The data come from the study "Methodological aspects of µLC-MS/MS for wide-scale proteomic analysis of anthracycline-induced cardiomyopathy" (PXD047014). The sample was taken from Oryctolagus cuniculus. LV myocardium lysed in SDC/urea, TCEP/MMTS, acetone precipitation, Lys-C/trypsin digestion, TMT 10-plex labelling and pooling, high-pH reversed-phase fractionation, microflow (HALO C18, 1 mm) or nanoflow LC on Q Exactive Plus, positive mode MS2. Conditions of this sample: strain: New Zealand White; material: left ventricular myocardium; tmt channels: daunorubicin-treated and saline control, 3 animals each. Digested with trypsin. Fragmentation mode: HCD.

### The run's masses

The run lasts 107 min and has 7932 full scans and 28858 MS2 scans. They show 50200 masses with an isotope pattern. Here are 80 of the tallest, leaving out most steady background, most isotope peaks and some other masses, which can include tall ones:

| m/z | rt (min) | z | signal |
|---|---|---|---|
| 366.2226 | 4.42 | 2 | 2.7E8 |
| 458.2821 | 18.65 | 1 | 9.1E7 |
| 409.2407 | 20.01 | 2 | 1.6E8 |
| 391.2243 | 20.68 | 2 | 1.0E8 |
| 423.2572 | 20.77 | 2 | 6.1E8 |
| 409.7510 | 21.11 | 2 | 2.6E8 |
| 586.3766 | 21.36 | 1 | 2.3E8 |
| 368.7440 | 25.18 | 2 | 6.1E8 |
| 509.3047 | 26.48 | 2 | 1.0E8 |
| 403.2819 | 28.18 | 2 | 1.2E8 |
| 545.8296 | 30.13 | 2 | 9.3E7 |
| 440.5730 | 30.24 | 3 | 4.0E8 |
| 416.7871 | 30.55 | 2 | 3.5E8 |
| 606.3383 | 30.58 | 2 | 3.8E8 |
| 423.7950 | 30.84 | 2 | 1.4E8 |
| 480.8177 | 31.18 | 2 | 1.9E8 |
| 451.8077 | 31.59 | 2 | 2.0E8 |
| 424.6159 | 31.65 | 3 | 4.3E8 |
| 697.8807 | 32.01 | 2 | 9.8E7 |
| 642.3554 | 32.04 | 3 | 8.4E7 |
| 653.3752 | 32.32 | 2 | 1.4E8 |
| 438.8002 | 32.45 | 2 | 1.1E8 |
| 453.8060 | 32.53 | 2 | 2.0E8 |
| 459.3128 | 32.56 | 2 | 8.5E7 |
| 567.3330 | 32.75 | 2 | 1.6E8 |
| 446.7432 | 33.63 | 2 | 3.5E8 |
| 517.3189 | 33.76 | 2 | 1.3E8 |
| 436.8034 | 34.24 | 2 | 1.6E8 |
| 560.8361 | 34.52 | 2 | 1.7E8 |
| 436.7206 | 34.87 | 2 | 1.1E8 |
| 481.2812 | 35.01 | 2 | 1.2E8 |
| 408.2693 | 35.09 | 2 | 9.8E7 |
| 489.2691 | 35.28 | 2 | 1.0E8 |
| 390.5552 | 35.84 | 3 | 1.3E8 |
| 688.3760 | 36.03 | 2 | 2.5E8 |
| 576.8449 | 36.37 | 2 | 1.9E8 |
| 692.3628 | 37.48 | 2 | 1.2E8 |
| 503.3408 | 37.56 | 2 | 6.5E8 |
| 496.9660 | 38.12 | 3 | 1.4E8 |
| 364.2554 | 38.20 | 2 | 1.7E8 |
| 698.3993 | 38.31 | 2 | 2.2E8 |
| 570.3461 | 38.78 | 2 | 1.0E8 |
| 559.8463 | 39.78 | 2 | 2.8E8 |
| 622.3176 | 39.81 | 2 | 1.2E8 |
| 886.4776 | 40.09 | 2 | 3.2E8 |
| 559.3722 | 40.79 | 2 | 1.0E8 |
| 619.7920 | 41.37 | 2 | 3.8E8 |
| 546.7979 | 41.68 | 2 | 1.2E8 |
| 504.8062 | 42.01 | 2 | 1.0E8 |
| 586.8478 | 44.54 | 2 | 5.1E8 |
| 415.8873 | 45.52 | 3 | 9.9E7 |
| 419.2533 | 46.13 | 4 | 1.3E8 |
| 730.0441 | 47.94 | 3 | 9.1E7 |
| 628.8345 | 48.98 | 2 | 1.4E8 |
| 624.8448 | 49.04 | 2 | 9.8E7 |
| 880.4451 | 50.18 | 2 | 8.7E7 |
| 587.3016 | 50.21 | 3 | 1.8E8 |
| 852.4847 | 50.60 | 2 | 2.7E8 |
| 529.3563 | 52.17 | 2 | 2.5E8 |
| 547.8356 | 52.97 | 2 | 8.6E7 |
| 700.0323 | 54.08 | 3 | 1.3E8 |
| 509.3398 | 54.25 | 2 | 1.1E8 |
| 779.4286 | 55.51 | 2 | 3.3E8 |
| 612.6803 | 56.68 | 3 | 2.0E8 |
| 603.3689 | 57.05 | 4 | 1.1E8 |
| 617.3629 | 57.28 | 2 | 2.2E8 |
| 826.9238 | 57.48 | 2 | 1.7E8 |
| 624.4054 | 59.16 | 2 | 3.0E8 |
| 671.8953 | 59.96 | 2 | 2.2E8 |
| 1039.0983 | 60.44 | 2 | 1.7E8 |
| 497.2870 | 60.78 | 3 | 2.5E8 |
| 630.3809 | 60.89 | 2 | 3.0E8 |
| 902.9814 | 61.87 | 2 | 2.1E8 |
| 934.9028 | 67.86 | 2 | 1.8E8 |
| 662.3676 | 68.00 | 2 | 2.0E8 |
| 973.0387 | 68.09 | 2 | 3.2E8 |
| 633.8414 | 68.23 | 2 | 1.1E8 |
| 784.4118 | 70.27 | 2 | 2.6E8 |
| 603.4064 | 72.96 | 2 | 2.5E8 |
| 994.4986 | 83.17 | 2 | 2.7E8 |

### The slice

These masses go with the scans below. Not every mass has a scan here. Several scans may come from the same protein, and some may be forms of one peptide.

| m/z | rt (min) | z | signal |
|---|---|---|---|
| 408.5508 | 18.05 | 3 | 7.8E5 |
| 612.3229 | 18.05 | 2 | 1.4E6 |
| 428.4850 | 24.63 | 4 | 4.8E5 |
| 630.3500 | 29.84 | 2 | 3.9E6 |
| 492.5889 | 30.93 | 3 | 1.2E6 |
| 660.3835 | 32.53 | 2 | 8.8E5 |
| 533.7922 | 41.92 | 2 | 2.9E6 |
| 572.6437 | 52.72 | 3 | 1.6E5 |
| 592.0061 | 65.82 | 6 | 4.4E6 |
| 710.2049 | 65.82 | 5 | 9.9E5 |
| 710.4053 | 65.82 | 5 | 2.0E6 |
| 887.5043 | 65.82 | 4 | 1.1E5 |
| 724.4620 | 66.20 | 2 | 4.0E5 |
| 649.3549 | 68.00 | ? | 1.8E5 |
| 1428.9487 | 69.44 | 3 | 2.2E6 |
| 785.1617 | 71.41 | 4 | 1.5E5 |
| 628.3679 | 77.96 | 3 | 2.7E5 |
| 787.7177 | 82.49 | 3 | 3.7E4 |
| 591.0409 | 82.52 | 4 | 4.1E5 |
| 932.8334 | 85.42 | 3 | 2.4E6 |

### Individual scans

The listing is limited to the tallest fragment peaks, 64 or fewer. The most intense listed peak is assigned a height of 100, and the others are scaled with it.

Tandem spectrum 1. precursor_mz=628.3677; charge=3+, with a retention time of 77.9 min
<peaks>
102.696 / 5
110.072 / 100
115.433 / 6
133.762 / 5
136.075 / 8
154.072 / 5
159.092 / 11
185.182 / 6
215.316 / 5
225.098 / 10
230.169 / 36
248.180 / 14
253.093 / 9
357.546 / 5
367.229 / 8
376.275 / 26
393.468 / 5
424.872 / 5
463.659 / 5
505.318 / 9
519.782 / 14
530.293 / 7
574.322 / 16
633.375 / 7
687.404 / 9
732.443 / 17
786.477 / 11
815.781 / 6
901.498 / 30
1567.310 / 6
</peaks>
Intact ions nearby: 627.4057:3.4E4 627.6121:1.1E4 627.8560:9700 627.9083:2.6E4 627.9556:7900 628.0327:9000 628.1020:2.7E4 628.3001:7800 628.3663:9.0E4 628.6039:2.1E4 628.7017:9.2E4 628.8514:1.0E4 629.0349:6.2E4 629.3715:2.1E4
Peptide candidates:
1. [+229.1629]-MVNLVDHLVQEK[+229.1629] 0.99
Peak labels:
110.072: imm. H
225.098: internal-DH-CO
230.169: cleaved tag
253.093: internal-DH
376.275: y1
505.318: y2
519.782: b7(2+)
574.322: b3
633.375: y3
687.404: b4
732.443: y4
786.477: b5
901.498: b6

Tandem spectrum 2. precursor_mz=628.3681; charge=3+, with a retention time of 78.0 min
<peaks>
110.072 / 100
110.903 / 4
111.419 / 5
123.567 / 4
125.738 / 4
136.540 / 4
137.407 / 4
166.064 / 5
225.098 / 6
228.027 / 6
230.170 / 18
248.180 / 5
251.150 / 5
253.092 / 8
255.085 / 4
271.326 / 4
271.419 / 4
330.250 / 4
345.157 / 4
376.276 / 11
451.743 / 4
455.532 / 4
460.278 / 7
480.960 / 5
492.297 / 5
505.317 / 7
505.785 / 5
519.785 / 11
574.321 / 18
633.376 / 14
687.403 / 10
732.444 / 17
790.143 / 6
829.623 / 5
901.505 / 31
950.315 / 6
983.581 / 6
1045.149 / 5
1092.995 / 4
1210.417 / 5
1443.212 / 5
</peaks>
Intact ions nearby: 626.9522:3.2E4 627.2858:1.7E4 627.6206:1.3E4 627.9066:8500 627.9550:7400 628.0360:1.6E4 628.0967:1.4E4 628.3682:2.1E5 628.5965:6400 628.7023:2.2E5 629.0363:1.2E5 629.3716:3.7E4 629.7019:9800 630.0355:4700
The same precursor as scan 1 and at about the same time. The peaks in common include that scan's b3, b4, b6, b7(2+), y1, y2, y3 and y4.
Peptide candidates:
1. [+229.1629]-MVNLVDHLVQEK[+229.1629] 0.99
Peak labels:
110.072: imm. H
225.098: internal-DH-CO
230.170: cleaved tag
251.150: internal-HL
253.092: internal-DH
376.276: y1
460.278: b2
505.317: y2
519.785: b7(2+)
574.321: b3
633.376: y3
687.403: b4
732.444: y4
901.505: b6

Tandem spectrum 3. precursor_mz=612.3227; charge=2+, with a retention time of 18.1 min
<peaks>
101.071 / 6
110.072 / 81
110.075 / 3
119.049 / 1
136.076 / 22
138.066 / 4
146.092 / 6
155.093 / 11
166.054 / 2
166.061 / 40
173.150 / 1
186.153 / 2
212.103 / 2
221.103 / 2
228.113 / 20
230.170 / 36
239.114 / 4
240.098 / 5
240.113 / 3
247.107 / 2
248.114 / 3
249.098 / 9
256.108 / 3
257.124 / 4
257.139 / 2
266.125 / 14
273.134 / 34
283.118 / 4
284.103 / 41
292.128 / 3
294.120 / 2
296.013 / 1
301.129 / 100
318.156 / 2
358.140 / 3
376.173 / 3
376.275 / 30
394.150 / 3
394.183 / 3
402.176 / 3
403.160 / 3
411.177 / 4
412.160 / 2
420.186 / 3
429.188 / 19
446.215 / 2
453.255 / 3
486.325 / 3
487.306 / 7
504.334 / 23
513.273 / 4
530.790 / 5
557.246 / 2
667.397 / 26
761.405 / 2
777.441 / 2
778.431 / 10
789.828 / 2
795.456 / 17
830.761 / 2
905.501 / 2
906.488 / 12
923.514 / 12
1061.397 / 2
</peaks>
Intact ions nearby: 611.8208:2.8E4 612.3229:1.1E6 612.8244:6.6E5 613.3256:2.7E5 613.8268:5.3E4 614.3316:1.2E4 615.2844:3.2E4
Peptide candidates:
1. YHQQYQK[+229.1629] 0.99
Peak labels:
101.071: imm. Q
110.072: imm. H
136.076: imm. Y
230.170: cleaved tag
257.124: internal-QQ
266.125: internal-HQ
273.134: a2
283.118: b2-H2O
292.128: internal-QY
301.129: b2
376.275: y1
394.183: internal-HQQ
411.177: b3-H2O
412.160: b3-NH3
420.186: internal-QQY
429.188: b3
486.325: y2-H2O
487.306: y2-NH3
504.334: y2
530.790: y6(2+)
557.246: b4
667.397: y3
777.441: y4-H2O
778.431: y4-NH3
795.456: y4
906.488: y5-NH3
923.514: y5

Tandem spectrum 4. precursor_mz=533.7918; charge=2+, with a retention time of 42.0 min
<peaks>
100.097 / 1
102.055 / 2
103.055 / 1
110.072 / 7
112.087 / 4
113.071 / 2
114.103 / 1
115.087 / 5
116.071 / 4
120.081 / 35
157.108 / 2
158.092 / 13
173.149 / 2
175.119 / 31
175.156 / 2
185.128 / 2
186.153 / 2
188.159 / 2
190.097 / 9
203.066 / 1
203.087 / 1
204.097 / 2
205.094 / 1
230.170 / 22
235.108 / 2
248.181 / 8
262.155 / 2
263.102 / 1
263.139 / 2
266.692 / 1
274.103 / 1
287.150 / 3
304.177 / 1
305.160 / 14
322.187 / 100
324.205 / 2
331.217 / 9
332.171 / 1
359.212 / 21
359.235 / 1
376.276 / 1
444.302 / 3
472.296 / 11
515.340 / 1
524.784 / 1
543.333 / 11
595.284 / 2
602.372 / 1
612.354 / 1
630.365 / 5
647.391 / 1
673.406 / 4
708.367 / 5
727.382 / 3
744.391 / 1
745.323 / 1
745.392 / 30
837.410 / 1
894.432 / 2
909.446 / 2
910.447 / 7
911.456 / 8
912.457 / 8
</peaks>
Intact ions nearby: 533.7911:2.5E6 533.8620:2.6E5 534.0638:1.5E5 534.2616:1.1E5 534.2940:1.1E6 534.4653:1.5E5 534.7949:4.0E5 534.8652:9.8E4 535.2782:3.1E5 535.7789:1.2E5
Peptide candidates:
1. [+229.1629]-EIASDFR 0.80
Peak labels:
102.055: imm. E
112.087: imm. R-NH3
120.081: imm. F
157.108: y1-H2O
158.092: y1-NH3
175.119: y1
185.128: internal-IA
203.066: internal-SD
230.170: cleaved tag
235.108: internal-DF-CO
263.102: internal-DF
274.103: internal-ASD
304.177: y2-H2O
305.160: y2-NH3
322.187: y2
331.217: a1
359.212: b1
444.302: a2
472.296: b2
515.340: a3
524.784: prec-H2O(2+)
543.333: b3
595.284: y5
602.372: a4
612.354: b4-H2O
630.365: b4
708.367: y6
727.382: b5-H2O
745.392: b5

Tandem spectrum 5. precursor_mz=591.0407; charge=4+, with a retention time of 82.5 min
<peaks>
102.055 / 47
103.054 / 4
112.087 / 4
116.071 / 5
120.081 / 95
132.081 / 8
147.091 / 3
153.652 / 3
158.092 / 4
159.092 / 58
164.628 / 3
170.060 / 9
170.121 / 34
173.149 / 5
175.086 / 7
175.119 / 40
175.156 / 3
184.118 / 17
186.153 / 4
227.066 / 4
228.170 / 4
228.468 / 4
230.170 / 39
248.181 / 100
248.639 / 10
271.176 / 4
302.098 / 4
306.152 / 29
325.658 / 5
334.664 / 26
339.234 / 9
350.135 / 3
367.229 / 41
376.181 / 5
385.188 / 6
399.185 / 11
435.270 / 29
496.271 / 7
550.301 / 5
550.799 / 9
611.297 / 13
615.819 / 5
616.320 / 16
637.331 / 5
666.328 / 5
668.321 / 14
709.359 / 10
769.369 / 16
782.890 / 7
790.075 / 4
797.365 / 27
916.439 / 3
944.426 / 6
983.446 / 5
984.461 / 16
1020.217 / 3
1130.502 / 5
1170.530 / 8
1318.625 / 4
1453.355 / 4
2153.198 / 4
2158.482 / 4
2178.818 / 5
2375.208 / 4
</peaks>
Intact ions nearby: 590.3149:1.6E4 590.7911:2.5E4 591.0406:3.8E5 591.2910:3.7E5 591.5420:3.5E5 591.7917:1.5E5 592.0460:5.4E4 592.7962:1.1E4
Peptide candidates:
1. [+229.1629]-M[+15.9949]VLSYQPEELEWDSPHR 0.90
Peak labels:
102.055: imm. E
112.087: imm. R-NH3
158.092: y1-NH3
159.092: imm. W
175.119: y1
248.639: y4(2+)
306.152: y5(2+)
399.185: y6(2+)
496.271: y4
611.297: y5
797.365: y6
984.461: y16-NH3(2+)

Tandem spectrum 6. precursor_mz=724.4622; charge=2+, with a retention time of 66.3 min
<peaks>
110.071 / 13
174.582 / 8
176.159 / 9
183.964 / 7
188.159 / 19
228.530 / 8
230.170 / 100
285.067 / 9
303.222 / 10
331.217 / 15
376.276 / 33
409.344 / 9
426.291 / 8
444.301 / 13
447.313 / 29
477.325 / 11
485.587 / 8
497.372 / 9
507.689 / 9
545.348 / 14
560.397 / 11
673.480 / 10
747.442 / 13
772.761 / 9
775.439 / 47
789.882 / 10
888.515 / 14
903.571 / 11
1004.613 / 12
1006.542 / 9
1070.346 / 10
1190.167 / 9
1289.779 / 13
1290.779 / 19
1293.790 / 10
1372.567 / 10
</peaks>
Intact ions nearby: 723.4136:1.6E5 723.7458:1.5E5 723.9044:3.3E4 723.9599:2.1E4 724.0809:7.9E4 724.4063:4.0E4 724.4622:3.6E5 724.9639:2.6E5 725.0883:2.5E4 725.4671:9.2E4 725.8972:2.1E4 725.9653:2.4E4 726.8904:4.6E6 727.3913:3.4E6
Peptide candidates:
1. [+229.1629]-TLTTELIAK[+229.1629] 0.99
Peak labels:
230.170: cleaved tag
303.222: a1
331.217: b1
376.276: y1
426.291: b2-H2O
444.301: b2
447.313: y2
545.348: b3
560.397: y3
673.480: y4
747.442: a5
775.439: b5
888.515: b6
903.571: y6
1004.613: y7

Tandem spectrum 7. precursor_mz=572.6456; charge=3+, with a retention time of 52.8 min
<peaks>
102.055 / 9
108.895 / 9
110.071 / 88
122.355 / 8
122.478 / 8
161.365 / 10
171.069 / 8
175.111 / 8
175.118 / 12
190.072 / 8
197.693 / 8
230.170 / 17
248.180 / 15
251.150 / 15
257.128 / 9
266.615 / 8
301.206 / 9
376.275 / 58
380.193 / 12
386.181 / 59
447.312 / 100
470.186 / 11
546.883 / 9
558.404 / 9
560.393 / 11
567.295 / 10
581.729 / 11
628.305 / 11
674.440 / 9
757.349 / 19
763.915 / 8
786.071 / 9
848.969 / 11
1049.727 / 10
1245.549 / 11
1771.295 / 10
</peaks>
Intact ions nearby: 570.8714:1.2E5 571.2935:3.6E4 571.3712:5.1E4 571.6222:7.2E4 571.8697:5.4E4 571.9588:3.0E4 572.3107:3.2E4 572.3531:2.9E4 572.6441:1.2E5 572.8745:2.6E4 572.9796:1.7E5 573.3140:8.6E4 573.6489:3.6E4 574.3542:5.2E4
Peptide candidates:
1. TFHIEEPSTGGLAK[+229.1629] 0.99
Peak labels:
102.055: imm. E
110.071: imm. H
230.170: cleaved tag
251.150: internal-HI
376.275: y1
380.193: internal-HIE
386.181: b3
447.312: y2
560.393: y3
628.305: b5
674.440: y5
757.349: b6

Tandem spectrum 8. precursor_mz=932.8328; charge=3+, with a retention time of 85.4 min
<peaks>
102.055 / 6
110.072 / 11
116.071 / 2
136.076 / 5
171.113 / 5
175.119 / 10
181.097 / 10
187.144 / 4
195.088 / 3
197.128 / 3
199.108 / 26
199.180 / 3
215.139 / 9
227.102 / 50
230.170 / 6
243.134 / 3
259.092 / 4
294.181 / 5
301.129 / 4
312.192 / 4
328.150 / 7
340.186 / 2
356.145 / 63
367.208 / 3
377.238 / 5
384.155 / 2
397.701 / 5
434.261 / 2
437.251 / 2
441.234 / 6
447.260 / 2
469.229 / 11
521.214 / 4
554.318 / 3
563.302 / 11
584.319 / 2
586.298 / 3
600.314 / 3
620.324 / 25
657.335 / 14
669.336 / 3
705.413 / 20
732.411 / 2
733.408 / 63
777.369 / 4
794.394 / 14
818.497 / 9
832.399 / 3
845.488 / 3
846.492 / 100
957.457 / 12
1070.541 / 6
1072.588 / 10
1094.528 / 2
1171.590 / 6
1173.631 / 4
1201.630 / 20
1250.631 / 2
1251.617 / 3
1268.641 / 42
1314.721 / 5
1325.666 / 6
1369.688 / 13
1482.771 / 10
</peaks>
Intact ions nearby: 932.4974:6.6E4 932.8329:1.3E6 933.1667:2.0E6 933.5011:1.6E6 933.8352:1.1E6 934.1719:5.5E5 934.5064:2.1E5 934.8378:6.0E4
Peptide candidates:
1. [+229.1629]-FGEGLLPEEILTPTLYHGYYVR 0.99
Peak labels:
102.055: imm. E
110.072: imm. H
136.076: imm. Y
171.113: internal-GL
175.119: y1
181.097: internal-TP-H2O
187.144: internal-LT-CO
195.088: internal-HG
197.128: internal-LT-H2O
199.108: internal-TP
215.139: internal-LT
227.102: internal-PE
230.170: cleaved tag
243.134: internal-EI
259.092: internal-EE
294.181: internal-LTP-H2O
301.129: internal-YH
312.192: internal-LTP
340.186: internal-LPE
356.145: internal-PEE
377.238: b1
384.155: internal-GYY
397.701: y6(2+)
434.261: b2
437.251: y3
469.229: internal-LPEE
521.214: internal-YHGY
563.302: b3
586.298: y9(2+)
600.314: y4
620.324: b4
657.335: y5
669.336: internal-PTLYHG
705.413: a5
733.408: b5
777.369: y6-NH3
794.394: y6
818.497: a6
846.492: b6
957.457: y7
1070.541: y8
1072.588: b8
1171.590: y9
1173.631: a9
1201.630: b9
1250.631: y10-H2O
1251.617: y10-NH3
1268.641: y10
1314.721: b10
1369.688: y11
1482.771: y12

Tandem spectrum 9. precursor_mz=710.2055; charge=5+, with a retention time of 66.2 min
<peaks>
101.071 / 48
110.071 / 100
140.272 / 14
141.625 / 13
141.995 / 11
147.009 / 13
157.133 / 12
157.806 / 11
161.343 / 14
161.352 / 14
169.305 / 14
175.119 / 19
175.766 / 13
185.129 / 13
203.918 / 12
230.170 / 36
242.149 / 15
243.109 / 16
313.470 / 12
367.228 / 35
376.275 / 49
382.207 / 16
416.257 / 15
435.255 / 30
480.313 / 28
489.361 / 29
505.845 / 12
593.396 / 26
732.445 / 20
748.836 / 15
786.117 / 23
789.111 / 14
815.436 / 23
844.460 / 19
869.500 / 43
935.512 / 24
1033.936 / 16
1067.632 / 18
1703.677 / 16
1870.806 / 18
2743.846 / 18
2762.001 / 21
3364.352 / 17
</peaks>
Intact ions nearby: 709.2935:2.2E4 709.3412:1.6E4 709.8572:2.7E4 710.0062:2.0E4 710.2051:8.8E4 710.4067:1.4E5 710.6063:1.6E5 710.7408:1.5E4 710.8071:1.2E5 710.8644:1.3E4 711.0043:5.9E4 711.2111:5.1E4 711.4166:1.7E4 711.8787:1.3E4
Peptide candidates:
1. [+229.1629]-HLLHTVNRPDSELQLAAGNALVVHENLK[+229.1629] 0.90
Peak labels:
101.071: imm. Q
110.071: imm. H
157.133: internal-LA-CO
185.129: internal-LA
230.170: cleaved tag
242.149: internal-LQ
243.109: internal-AGN
367.228: b1
376.275: y1
416.257: b5(2+)
435.255: y5(2+)
480.313: b2
489.361: y2
593.396: b3
732.445: y4
869.500: y5
935.512: b14(2+)
1067.632: y7

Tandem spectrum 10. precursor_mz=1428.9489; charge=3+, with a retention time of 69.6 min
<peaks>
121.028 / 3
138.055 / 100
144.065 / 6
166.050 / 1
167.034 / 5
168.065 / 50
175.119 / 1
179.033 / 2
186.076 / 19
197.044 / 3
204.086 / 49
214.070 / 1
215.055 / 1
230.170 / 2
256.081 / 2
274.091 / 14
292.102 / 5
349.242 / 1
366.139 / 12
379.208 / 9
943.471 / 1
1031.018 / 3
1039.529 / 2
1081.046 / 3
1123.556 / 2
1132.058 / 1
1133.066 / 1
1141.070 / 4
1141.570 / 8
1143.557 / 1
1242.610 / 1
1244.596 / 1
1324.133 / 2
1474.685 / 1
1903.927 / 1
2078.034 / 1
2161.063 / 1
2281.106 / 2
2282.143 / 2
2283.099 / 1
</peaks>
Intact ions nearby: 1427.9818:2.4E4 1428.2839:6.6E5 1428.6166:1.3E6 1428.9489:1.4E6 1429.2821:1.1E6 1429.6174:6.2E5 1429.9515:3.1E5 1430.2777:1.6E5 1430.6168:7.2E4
Peptide candidates:
1. [+229.1629]-FN[+2204.7724]LTETAEAQIHDGFR at M+2 0.90
Peak labels:
138.055: HexNAc fragment oxonium
144.065: HexNAc fragment oxonium
168.065: HexNAc-2H2O oxonium
175.119: y1
186.076: HexNAc-H2O oxonium
204.086: HexNAc oxonium
230.170: cleaved tag
274.091: NeuAc-H2O oxonium
292.102: NeuAc oxonium
349.242: a1
366.139: HexHexNAc oxonium
379.208: y3
943.471: y8
1039.529: Y0(2+)
1141.070: Y1(2+)
1141.570: Y1(2+)+i
1143.557: y10
1242.610: Y2(2+)
1244.596: y11
1474.685: y13
1903.927: b15
2078.034: Y0
2281.106: Y1

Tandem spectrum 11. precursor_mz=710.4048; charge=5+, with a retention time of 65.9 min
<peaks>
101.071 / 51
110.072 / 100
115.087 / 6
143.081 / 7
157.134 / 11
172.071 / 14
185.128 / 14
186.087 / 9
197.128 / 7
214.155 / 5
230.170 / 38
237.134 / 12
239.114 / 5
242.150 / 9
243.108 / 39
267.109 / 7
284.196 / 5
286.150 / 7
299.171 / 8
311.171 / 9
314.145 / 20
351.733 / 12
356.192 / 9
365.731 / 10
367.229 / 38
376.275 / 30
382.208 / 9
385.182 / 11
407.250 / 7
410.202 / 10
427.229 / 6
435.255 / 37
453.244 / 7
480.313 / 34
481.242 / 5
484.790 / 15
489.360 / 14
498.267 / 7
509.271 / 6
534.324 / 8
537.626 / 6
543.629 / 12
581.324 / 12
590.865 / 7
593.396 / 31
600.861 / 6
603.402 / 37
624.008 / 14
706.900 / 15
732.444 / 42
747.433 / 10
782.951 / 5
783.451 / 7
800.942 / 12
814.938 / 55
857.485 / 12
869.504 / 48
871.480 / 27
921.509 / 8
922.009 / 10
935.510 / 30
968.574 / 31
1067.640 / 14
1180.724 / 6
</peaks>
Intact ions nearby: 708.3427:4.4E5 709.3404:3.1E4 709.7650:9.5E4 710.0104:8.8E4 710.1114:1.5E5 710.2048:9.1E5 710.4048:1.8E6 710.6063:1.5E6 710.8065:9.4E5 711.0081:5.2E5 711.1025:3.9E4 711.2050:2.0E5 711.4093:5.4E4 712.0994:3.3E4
Peptide candidates:
1. [+229.1629]-HLLHTVNRPDSELQLAAGNALVVHENLK[+229.1629] at M+1 0.98
Peak labels:
101.071: imm. Q
110.072: imm. H
115.087: internal-AA-CO
143.081: internal-AA
157.134: internal-LA-CO
172.071: internal-GN
185.128: internal-LA
186.087: internal-NA
214.155: internal-LQ-CO
230.170: cleaved tag
237.134: internal-VH
239.114: internal-HT
242.150: internal-LQ
243.108: internal-AGN
267.109: internal-HE
284.196: internal-ALV
299.171: internal-NAL
314.145: internal-AAGN
356.192: internal-GNAL
365.731: b4(2+)
367.229: b1
376.275: y1
407.250: b5-H2O(2+)
435.255: y5(2+)
480.313: b2
484.790: y6(2+)
489.360: y2
534.324: y7(2+)
543.629: b12(3+)
581.324: b13(3+)
590.865: y8(2+)
593.396: b3
600.861: b8(2+)
603.402: y3
624.008: b14(3+)
706.900: b10(2+)
732.444: y4
747.433: y12(2+)
782.951: y13(2+)
783.451: y13(2+)+i
814.938: b12(2+)
869.504: y5
871.480: b13(2+)
935.510: b14(2+)
968.574: y6
1067.640: y7
1180.724: y8

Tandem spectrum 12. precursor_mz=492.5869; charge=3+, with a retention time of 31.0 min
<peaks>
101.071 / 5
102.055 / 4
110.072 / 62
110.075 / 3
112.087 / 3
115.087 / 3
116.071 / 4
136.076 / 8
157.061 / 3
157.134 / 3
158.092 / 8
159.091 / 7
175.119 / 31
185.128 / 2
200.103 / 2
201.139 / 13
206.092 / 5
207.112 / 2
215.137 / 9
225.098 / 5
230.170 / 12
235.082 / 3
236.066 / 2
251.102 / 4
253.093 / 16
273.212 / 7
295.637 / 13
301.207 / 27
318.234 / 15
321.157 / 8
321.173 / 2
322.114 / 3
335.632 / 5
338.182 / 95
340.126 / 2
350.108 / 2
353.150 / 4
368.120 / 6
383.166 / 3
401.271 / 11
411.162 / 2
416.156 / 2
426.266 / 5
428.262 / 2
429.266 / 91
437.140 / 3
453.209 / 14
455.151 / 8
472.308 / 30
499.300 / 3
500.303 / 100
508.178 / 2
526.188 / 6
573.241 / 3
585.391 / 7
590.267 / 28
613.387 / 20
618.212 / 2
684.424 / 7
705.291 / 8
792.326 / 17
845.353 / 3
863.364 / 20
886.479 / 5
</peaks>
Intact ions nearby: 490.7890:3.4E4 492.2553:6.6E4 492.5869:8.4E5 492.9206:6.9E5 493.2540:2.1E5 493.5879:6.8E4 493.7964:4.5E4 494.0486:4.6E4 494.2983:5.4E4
Peptide candidates:
1. [+229.1629]-AQALASDHDYR 0.99
Peak labels:
101.071: imm. Q
110.072: imm. H
112.087: imm. R-NH3
136.076: imm. Y
157.134: internal-AL-CO
158.092: y1-NH3
175.119: y1
185.128: internal-AL
200.103: internal-QA
225.098: internal-DH-CO
230.170: cleaved tag
253.093: internal-DH
273.212: a1
295.637: y4(2+)
301.207: b1
321.157: y2-NH3
322.114: internal-SDH-H2O
338.182: y2
340.126: internal-SDH
353.150: y5(2+)
368.120: internal-DHD
401.271: a2
411.162: internal-ASDH
416.156: internal-HDY
429.266: b2
453.209: y3
455.151: internal-SDHD
472.308: a3
500.303: b3
573.241: y4-NH3
585.391: a4
590.267: y4
613.387: b4
684.424: b5
705.291: y5
792.326: y6
845.353: y7-H2O
863.364: y7
886.479: b7

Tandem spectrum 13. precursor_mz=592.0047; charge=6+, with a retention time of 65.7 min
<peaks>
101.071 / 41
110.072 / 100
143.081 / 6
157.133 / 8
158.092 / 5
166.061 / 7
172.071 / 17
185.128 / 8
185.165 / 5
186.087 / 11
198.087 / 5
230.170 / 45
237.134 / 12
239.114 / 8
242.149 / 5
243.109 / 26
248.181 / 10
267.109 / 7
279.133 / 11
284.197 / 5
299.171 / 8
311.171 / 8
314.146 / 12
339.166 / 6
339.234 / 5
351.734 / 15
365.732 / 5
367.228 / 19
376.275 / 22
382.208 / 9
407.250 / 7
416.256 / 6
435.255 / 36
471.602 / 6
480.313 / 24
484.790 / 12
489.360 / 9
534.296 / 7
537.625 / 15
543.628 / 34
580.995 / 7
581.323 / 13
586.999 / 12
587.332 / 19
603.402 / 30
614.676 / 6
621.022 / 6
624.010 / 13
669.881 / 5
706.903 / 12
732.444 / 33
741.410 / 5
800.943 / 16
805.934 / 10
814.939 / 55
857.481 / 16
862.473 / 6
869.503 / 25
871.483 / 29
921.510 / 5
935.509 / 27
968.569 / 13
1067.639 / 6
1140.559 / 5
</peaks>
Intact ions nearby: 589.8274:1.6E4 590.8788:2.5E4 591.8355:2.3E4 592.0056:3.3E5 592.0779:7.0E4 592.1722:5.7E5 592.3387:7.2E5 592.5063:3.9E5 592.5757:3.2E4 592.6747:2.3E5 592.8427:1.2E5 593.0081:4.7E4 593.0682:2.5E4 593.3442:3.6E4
Same neutral mass as scan 9, at another charge. The peaks in common include scan 9's b5(2+), b14(2+), y1, y2, y4, y5, y5(2+) and y7.
Peptide candidates:
1. [+229.1629]-HLLHTVNRPDSELQLAAGNALVVHENLK[+229.1629] 0.99
Peak labels:
101.071: imm. Q
110.072: imm. H
143.081: internal-AA
157.133: internal-LA-CO
158.092: internal-NA-CO
172.071: internal-GN
185.128: internal-LA
186.087: internal-NA
230.170: cleaved tag
237.134: internal-VH
239.114: internal-HT
242.149: internal-LQ
243.109: internal-AGN
267.109: internal-HE
284.197: internal-ALV
299.171: internal-NAL
314.146: internal-AAGN
339.234: a1
365.732: b4(2+)
367.228: b1
376.275: y1
407.250: b5-H2O(2+)
416.256: b5(2+)
435.255: y5(2+)
471.602: b10(3+)
480.313: b2
484.790: y6(2+)
489.360: y2
543.628: b12(3+)
581.323: b13(3+)
603.402: y3
624.010: b14(3+)
706.903: b10(2+)
732.444: y4
741.410: b11-H2O(2+)
805.934: b12-H2O(2+)
814.939: b12(2+)
862.473: b13-H2O(2+)
869.503: y5
871.483: b13(2+)
935.509: b14(2+)
968.569: y6
1067.639: y7

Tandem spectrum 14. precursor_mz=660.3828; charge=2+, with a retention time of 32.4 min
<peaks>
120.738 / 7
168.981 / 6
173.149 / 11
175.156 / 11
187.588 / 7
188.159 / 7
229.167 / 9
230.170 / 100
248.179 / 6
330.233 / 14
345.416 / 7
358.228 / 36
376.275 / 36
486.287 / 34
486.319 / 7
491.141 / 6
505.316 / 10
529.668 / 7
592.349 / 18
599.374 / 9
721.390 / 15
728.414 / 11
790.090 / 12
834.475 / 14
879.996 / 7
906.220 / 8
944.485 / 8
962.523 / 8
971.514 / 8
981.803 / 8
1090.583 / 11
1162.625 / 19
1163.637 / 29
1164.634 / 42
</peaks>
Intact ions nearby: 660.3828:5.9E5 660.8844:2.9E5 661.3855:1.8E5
Peptide candidates:
1. [+229.1629]-QQLESEK[+229.1629] 0.90
Peak labels:
230.170: cleaved tag
330.233: a1
358.228: b1
376.275: y1
486.287: b2
505.316: y2
592.349: y3
599.374: b3
721.390: y4
728.414: b4
834.475: y5
944.485: b6
962.523: y6

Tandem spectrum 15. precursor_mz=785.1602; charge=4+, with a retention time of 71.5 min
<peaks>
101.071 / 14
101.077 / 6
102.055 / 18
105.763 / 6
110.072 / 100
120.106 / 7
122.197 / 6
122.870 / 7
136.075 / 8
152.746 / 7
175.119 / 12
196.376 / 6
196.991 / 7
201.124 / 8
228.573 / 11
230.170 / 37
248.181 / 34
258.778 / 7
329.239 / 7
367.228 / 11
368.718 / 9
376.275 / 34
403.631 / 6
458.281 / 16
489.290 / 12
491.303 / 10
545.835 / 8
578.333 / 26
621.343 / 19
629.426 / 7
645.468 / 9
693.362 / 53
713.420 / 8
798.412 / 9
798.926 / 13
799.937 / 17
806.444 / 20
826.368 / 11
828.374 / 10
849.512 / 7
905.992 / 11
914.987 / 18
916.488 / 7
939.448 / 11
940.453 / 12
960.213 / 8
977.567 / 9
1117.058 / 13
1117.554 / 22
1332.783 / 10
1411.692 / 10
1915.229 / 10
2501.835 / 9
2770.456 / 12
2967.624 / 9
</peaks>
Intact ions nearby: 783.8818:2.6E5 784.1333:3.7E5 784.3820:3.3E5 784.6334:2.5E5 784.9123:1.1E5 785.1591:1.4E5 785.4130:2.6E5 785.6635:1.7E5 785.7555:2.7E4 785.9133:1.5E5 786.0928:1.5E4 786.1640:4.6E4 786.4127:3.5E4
Peptide candidates:
1. [+229.1629]-HQLQLQLLEHETEMSGEVIDSDK[+229.1629] 0.99
Peak labels:
101.071: imm. Q
102.055: imm. E
110.072: imm. H
230.170: cleaved tag
367.228: b1
368.718: b4(2+)
376.275: y1
489.290: b6(2+)
491.303: y2
545.835: b7(2+)
578.333: y3
693.362: y4
799.937: b11(2+)
806.444: y5
849.512: b5
905.992: b13-H2O(2+)
914.987: b13(2+)
977.567: b6
1117.058: b17(2+)
1117.554: b17(2+)+i
1332.783: b9

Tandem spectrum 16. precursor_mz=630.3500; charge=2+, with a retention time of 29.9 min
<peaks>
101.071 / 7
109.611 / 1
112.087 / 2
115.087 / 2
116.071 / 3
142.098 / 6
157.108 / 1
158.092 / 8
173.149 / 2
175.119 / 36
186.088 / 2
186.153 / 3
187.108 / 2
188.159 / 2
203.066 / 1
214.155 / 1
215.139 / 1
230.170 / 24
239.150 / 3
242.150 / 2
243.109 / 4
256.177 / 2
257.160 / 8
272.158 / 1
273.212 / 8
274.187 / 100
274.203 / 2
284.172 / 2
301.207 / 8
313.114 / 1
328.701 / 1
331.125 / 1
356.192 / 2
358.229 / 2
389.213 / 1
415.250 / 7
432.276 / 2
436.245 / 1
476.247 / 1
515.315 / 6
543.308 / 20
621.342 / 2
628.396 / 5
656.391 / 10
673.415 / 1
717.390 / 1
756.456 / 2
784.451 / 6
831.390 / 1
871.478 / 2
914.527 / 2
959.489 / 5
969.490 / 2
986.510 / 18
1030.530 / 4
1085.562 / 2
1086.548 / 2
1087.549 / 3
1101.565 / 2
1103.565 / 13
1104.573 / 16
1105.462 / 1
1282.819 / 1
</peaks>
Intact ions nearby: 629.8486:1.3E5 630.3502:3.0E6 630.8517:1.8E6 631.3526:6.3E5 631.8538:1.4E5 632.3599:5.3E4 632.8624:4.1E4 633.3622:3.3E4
Peptide candidates:
1. [+229.1629]-AGGQLQSDVR 0.99
Peak labels:
101.071: imm. Q
112.087: imm. R-NH3
157.108: y1-H2O
158.092: y1-NH3
175.119: y1
186.088: internal-GQ
203.066: internal-SD
214.155: internal-QL-CO
230.170: cleaved tag
242.150: internal-QL
243.109: internal-GGQ
256.177: y2-H2O
257.160: y2-NH3
273.212: a1
274.187: y2
301.207: b1
313.114: internal-QSD-H2O
331.125: internal-QSD
356.192: internal-GGQL
358.229: b2
389.213: y3
415.250: b3
476.247: y4
515.315: a4
543.308: b4
621.342: prec-H2O(2+)
628.396: a5
656.391: b5
717.390: y6
756.456: a6
784.451: b6
871.478: b7
959.489: y9
969.490: b8-NH3
986.510: b8

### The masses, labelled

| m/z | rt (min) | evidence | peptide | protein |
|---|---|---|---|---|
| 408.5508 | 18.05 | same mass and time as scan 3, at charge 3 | YHQQYQK[+229.1629] | NRAP |
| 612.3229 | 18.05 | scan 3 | YHQQYQK[+229.1629] | NRAP |
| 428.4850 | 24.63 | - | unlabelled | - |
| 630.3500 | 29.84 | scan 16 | [+229.1629]-AGGQLQSDVR | NRAP |
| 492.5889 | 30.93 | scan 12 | [+229.1629]-AQALASDHDYR | NRAP |
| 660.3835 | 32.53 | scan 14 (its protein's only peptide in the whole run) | [+229.1629]-QQLESEK[+229.1629] | EZR (rests on one peptide) |
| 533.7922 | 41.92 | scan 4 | [+229.1629]-EIASDFR (uncertain) | NRAP, if the peptide is right |
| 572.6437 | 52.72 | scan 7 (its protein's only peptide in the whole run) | TFHIEEPSTGGLAK[+229.1629] | PIGT (rests on one peptide) |
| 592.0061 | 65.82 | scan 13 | [+229.1629]-HLLHTVNRPDSELQLAAGNALVVHENLK[+229.1629] | a variant or close relative of Alpha-1-antiproteinase F (P23035) |
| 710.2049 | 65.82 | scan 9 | [+229.1629]-HLLHTVNRPDSELQLAAGNALVVHENLK[+229.1629] | a variant or close relative of Alpha-1-antiproteinase F (P23035) |
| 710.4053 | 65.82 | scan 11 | [+229.1629]-HLLHTVNRPDSELQLAAGNALVVHENLK[+229.1629] at M+1 | a variant or close relative of Alpha-1-antiproteinase F (P23035) |
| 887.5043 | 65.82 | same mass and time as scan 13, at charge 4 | [+229.1629]-HLLHTVNRPDSELQLAAGNALVVHENLK[+229.1629] | a variant or close relative of Alpha-1-antiproteinase F (P23035) |
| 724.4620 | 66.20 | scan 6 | [+229.1629]-TLTTELIAK[+229.1629] | a variant or close relative of Alpha-1-antiproteinase F (P23035) |
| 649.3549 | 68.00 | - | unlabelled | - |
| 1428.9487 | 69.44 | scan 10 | [+229.1629]-FN[+2204.7724]LTETAEAQIHDGFR at M+2 | Alpha-1-antiproteinase F (P23035) |
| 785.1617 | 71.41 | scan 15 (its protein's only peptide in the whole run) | [+229.1629]-HQLQLQLLEHETEMSGEVIDSDK[+229.1629] | MYZAP (rests on one peptide) |
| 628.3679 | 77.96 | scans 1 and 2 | [+229.1629]-MVNLVDHLVQEK[+229.1629] | MYBBP1A |
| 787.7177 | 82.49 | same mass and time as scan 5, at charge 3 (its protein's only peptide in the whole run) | [+229.1629]-M[+15.9949]VLSYQPEELEWDSPHR | PHF19 (rests on one peptide) |
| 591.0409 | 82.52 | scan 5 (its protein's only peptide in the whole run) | [+229.1629]-M[+15.9949]VLSYQPEELEWDSPHR | PHF19 (rests on one peptide) |
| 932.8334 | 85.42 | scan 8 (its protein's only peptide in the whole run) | [+229.1629]-FGEGLLPEEILTPTLYHGYYVR | HSPB2 (rests on one peptide) |

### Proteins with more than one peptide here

- Scans 3, 12 and 16: 3 peptides of Nebulin-related-anchoring protein (NRAP, G1T0G9). These scans cover residues 218-227, 264-270 and 1364-1374 of its 1743 residues. Scan 4 may belong here too.
- Scans 6, 9, 10, 11 and 13: 3 peptides of Alpha-1-antiproteinase F (P23035) or of its close relatives.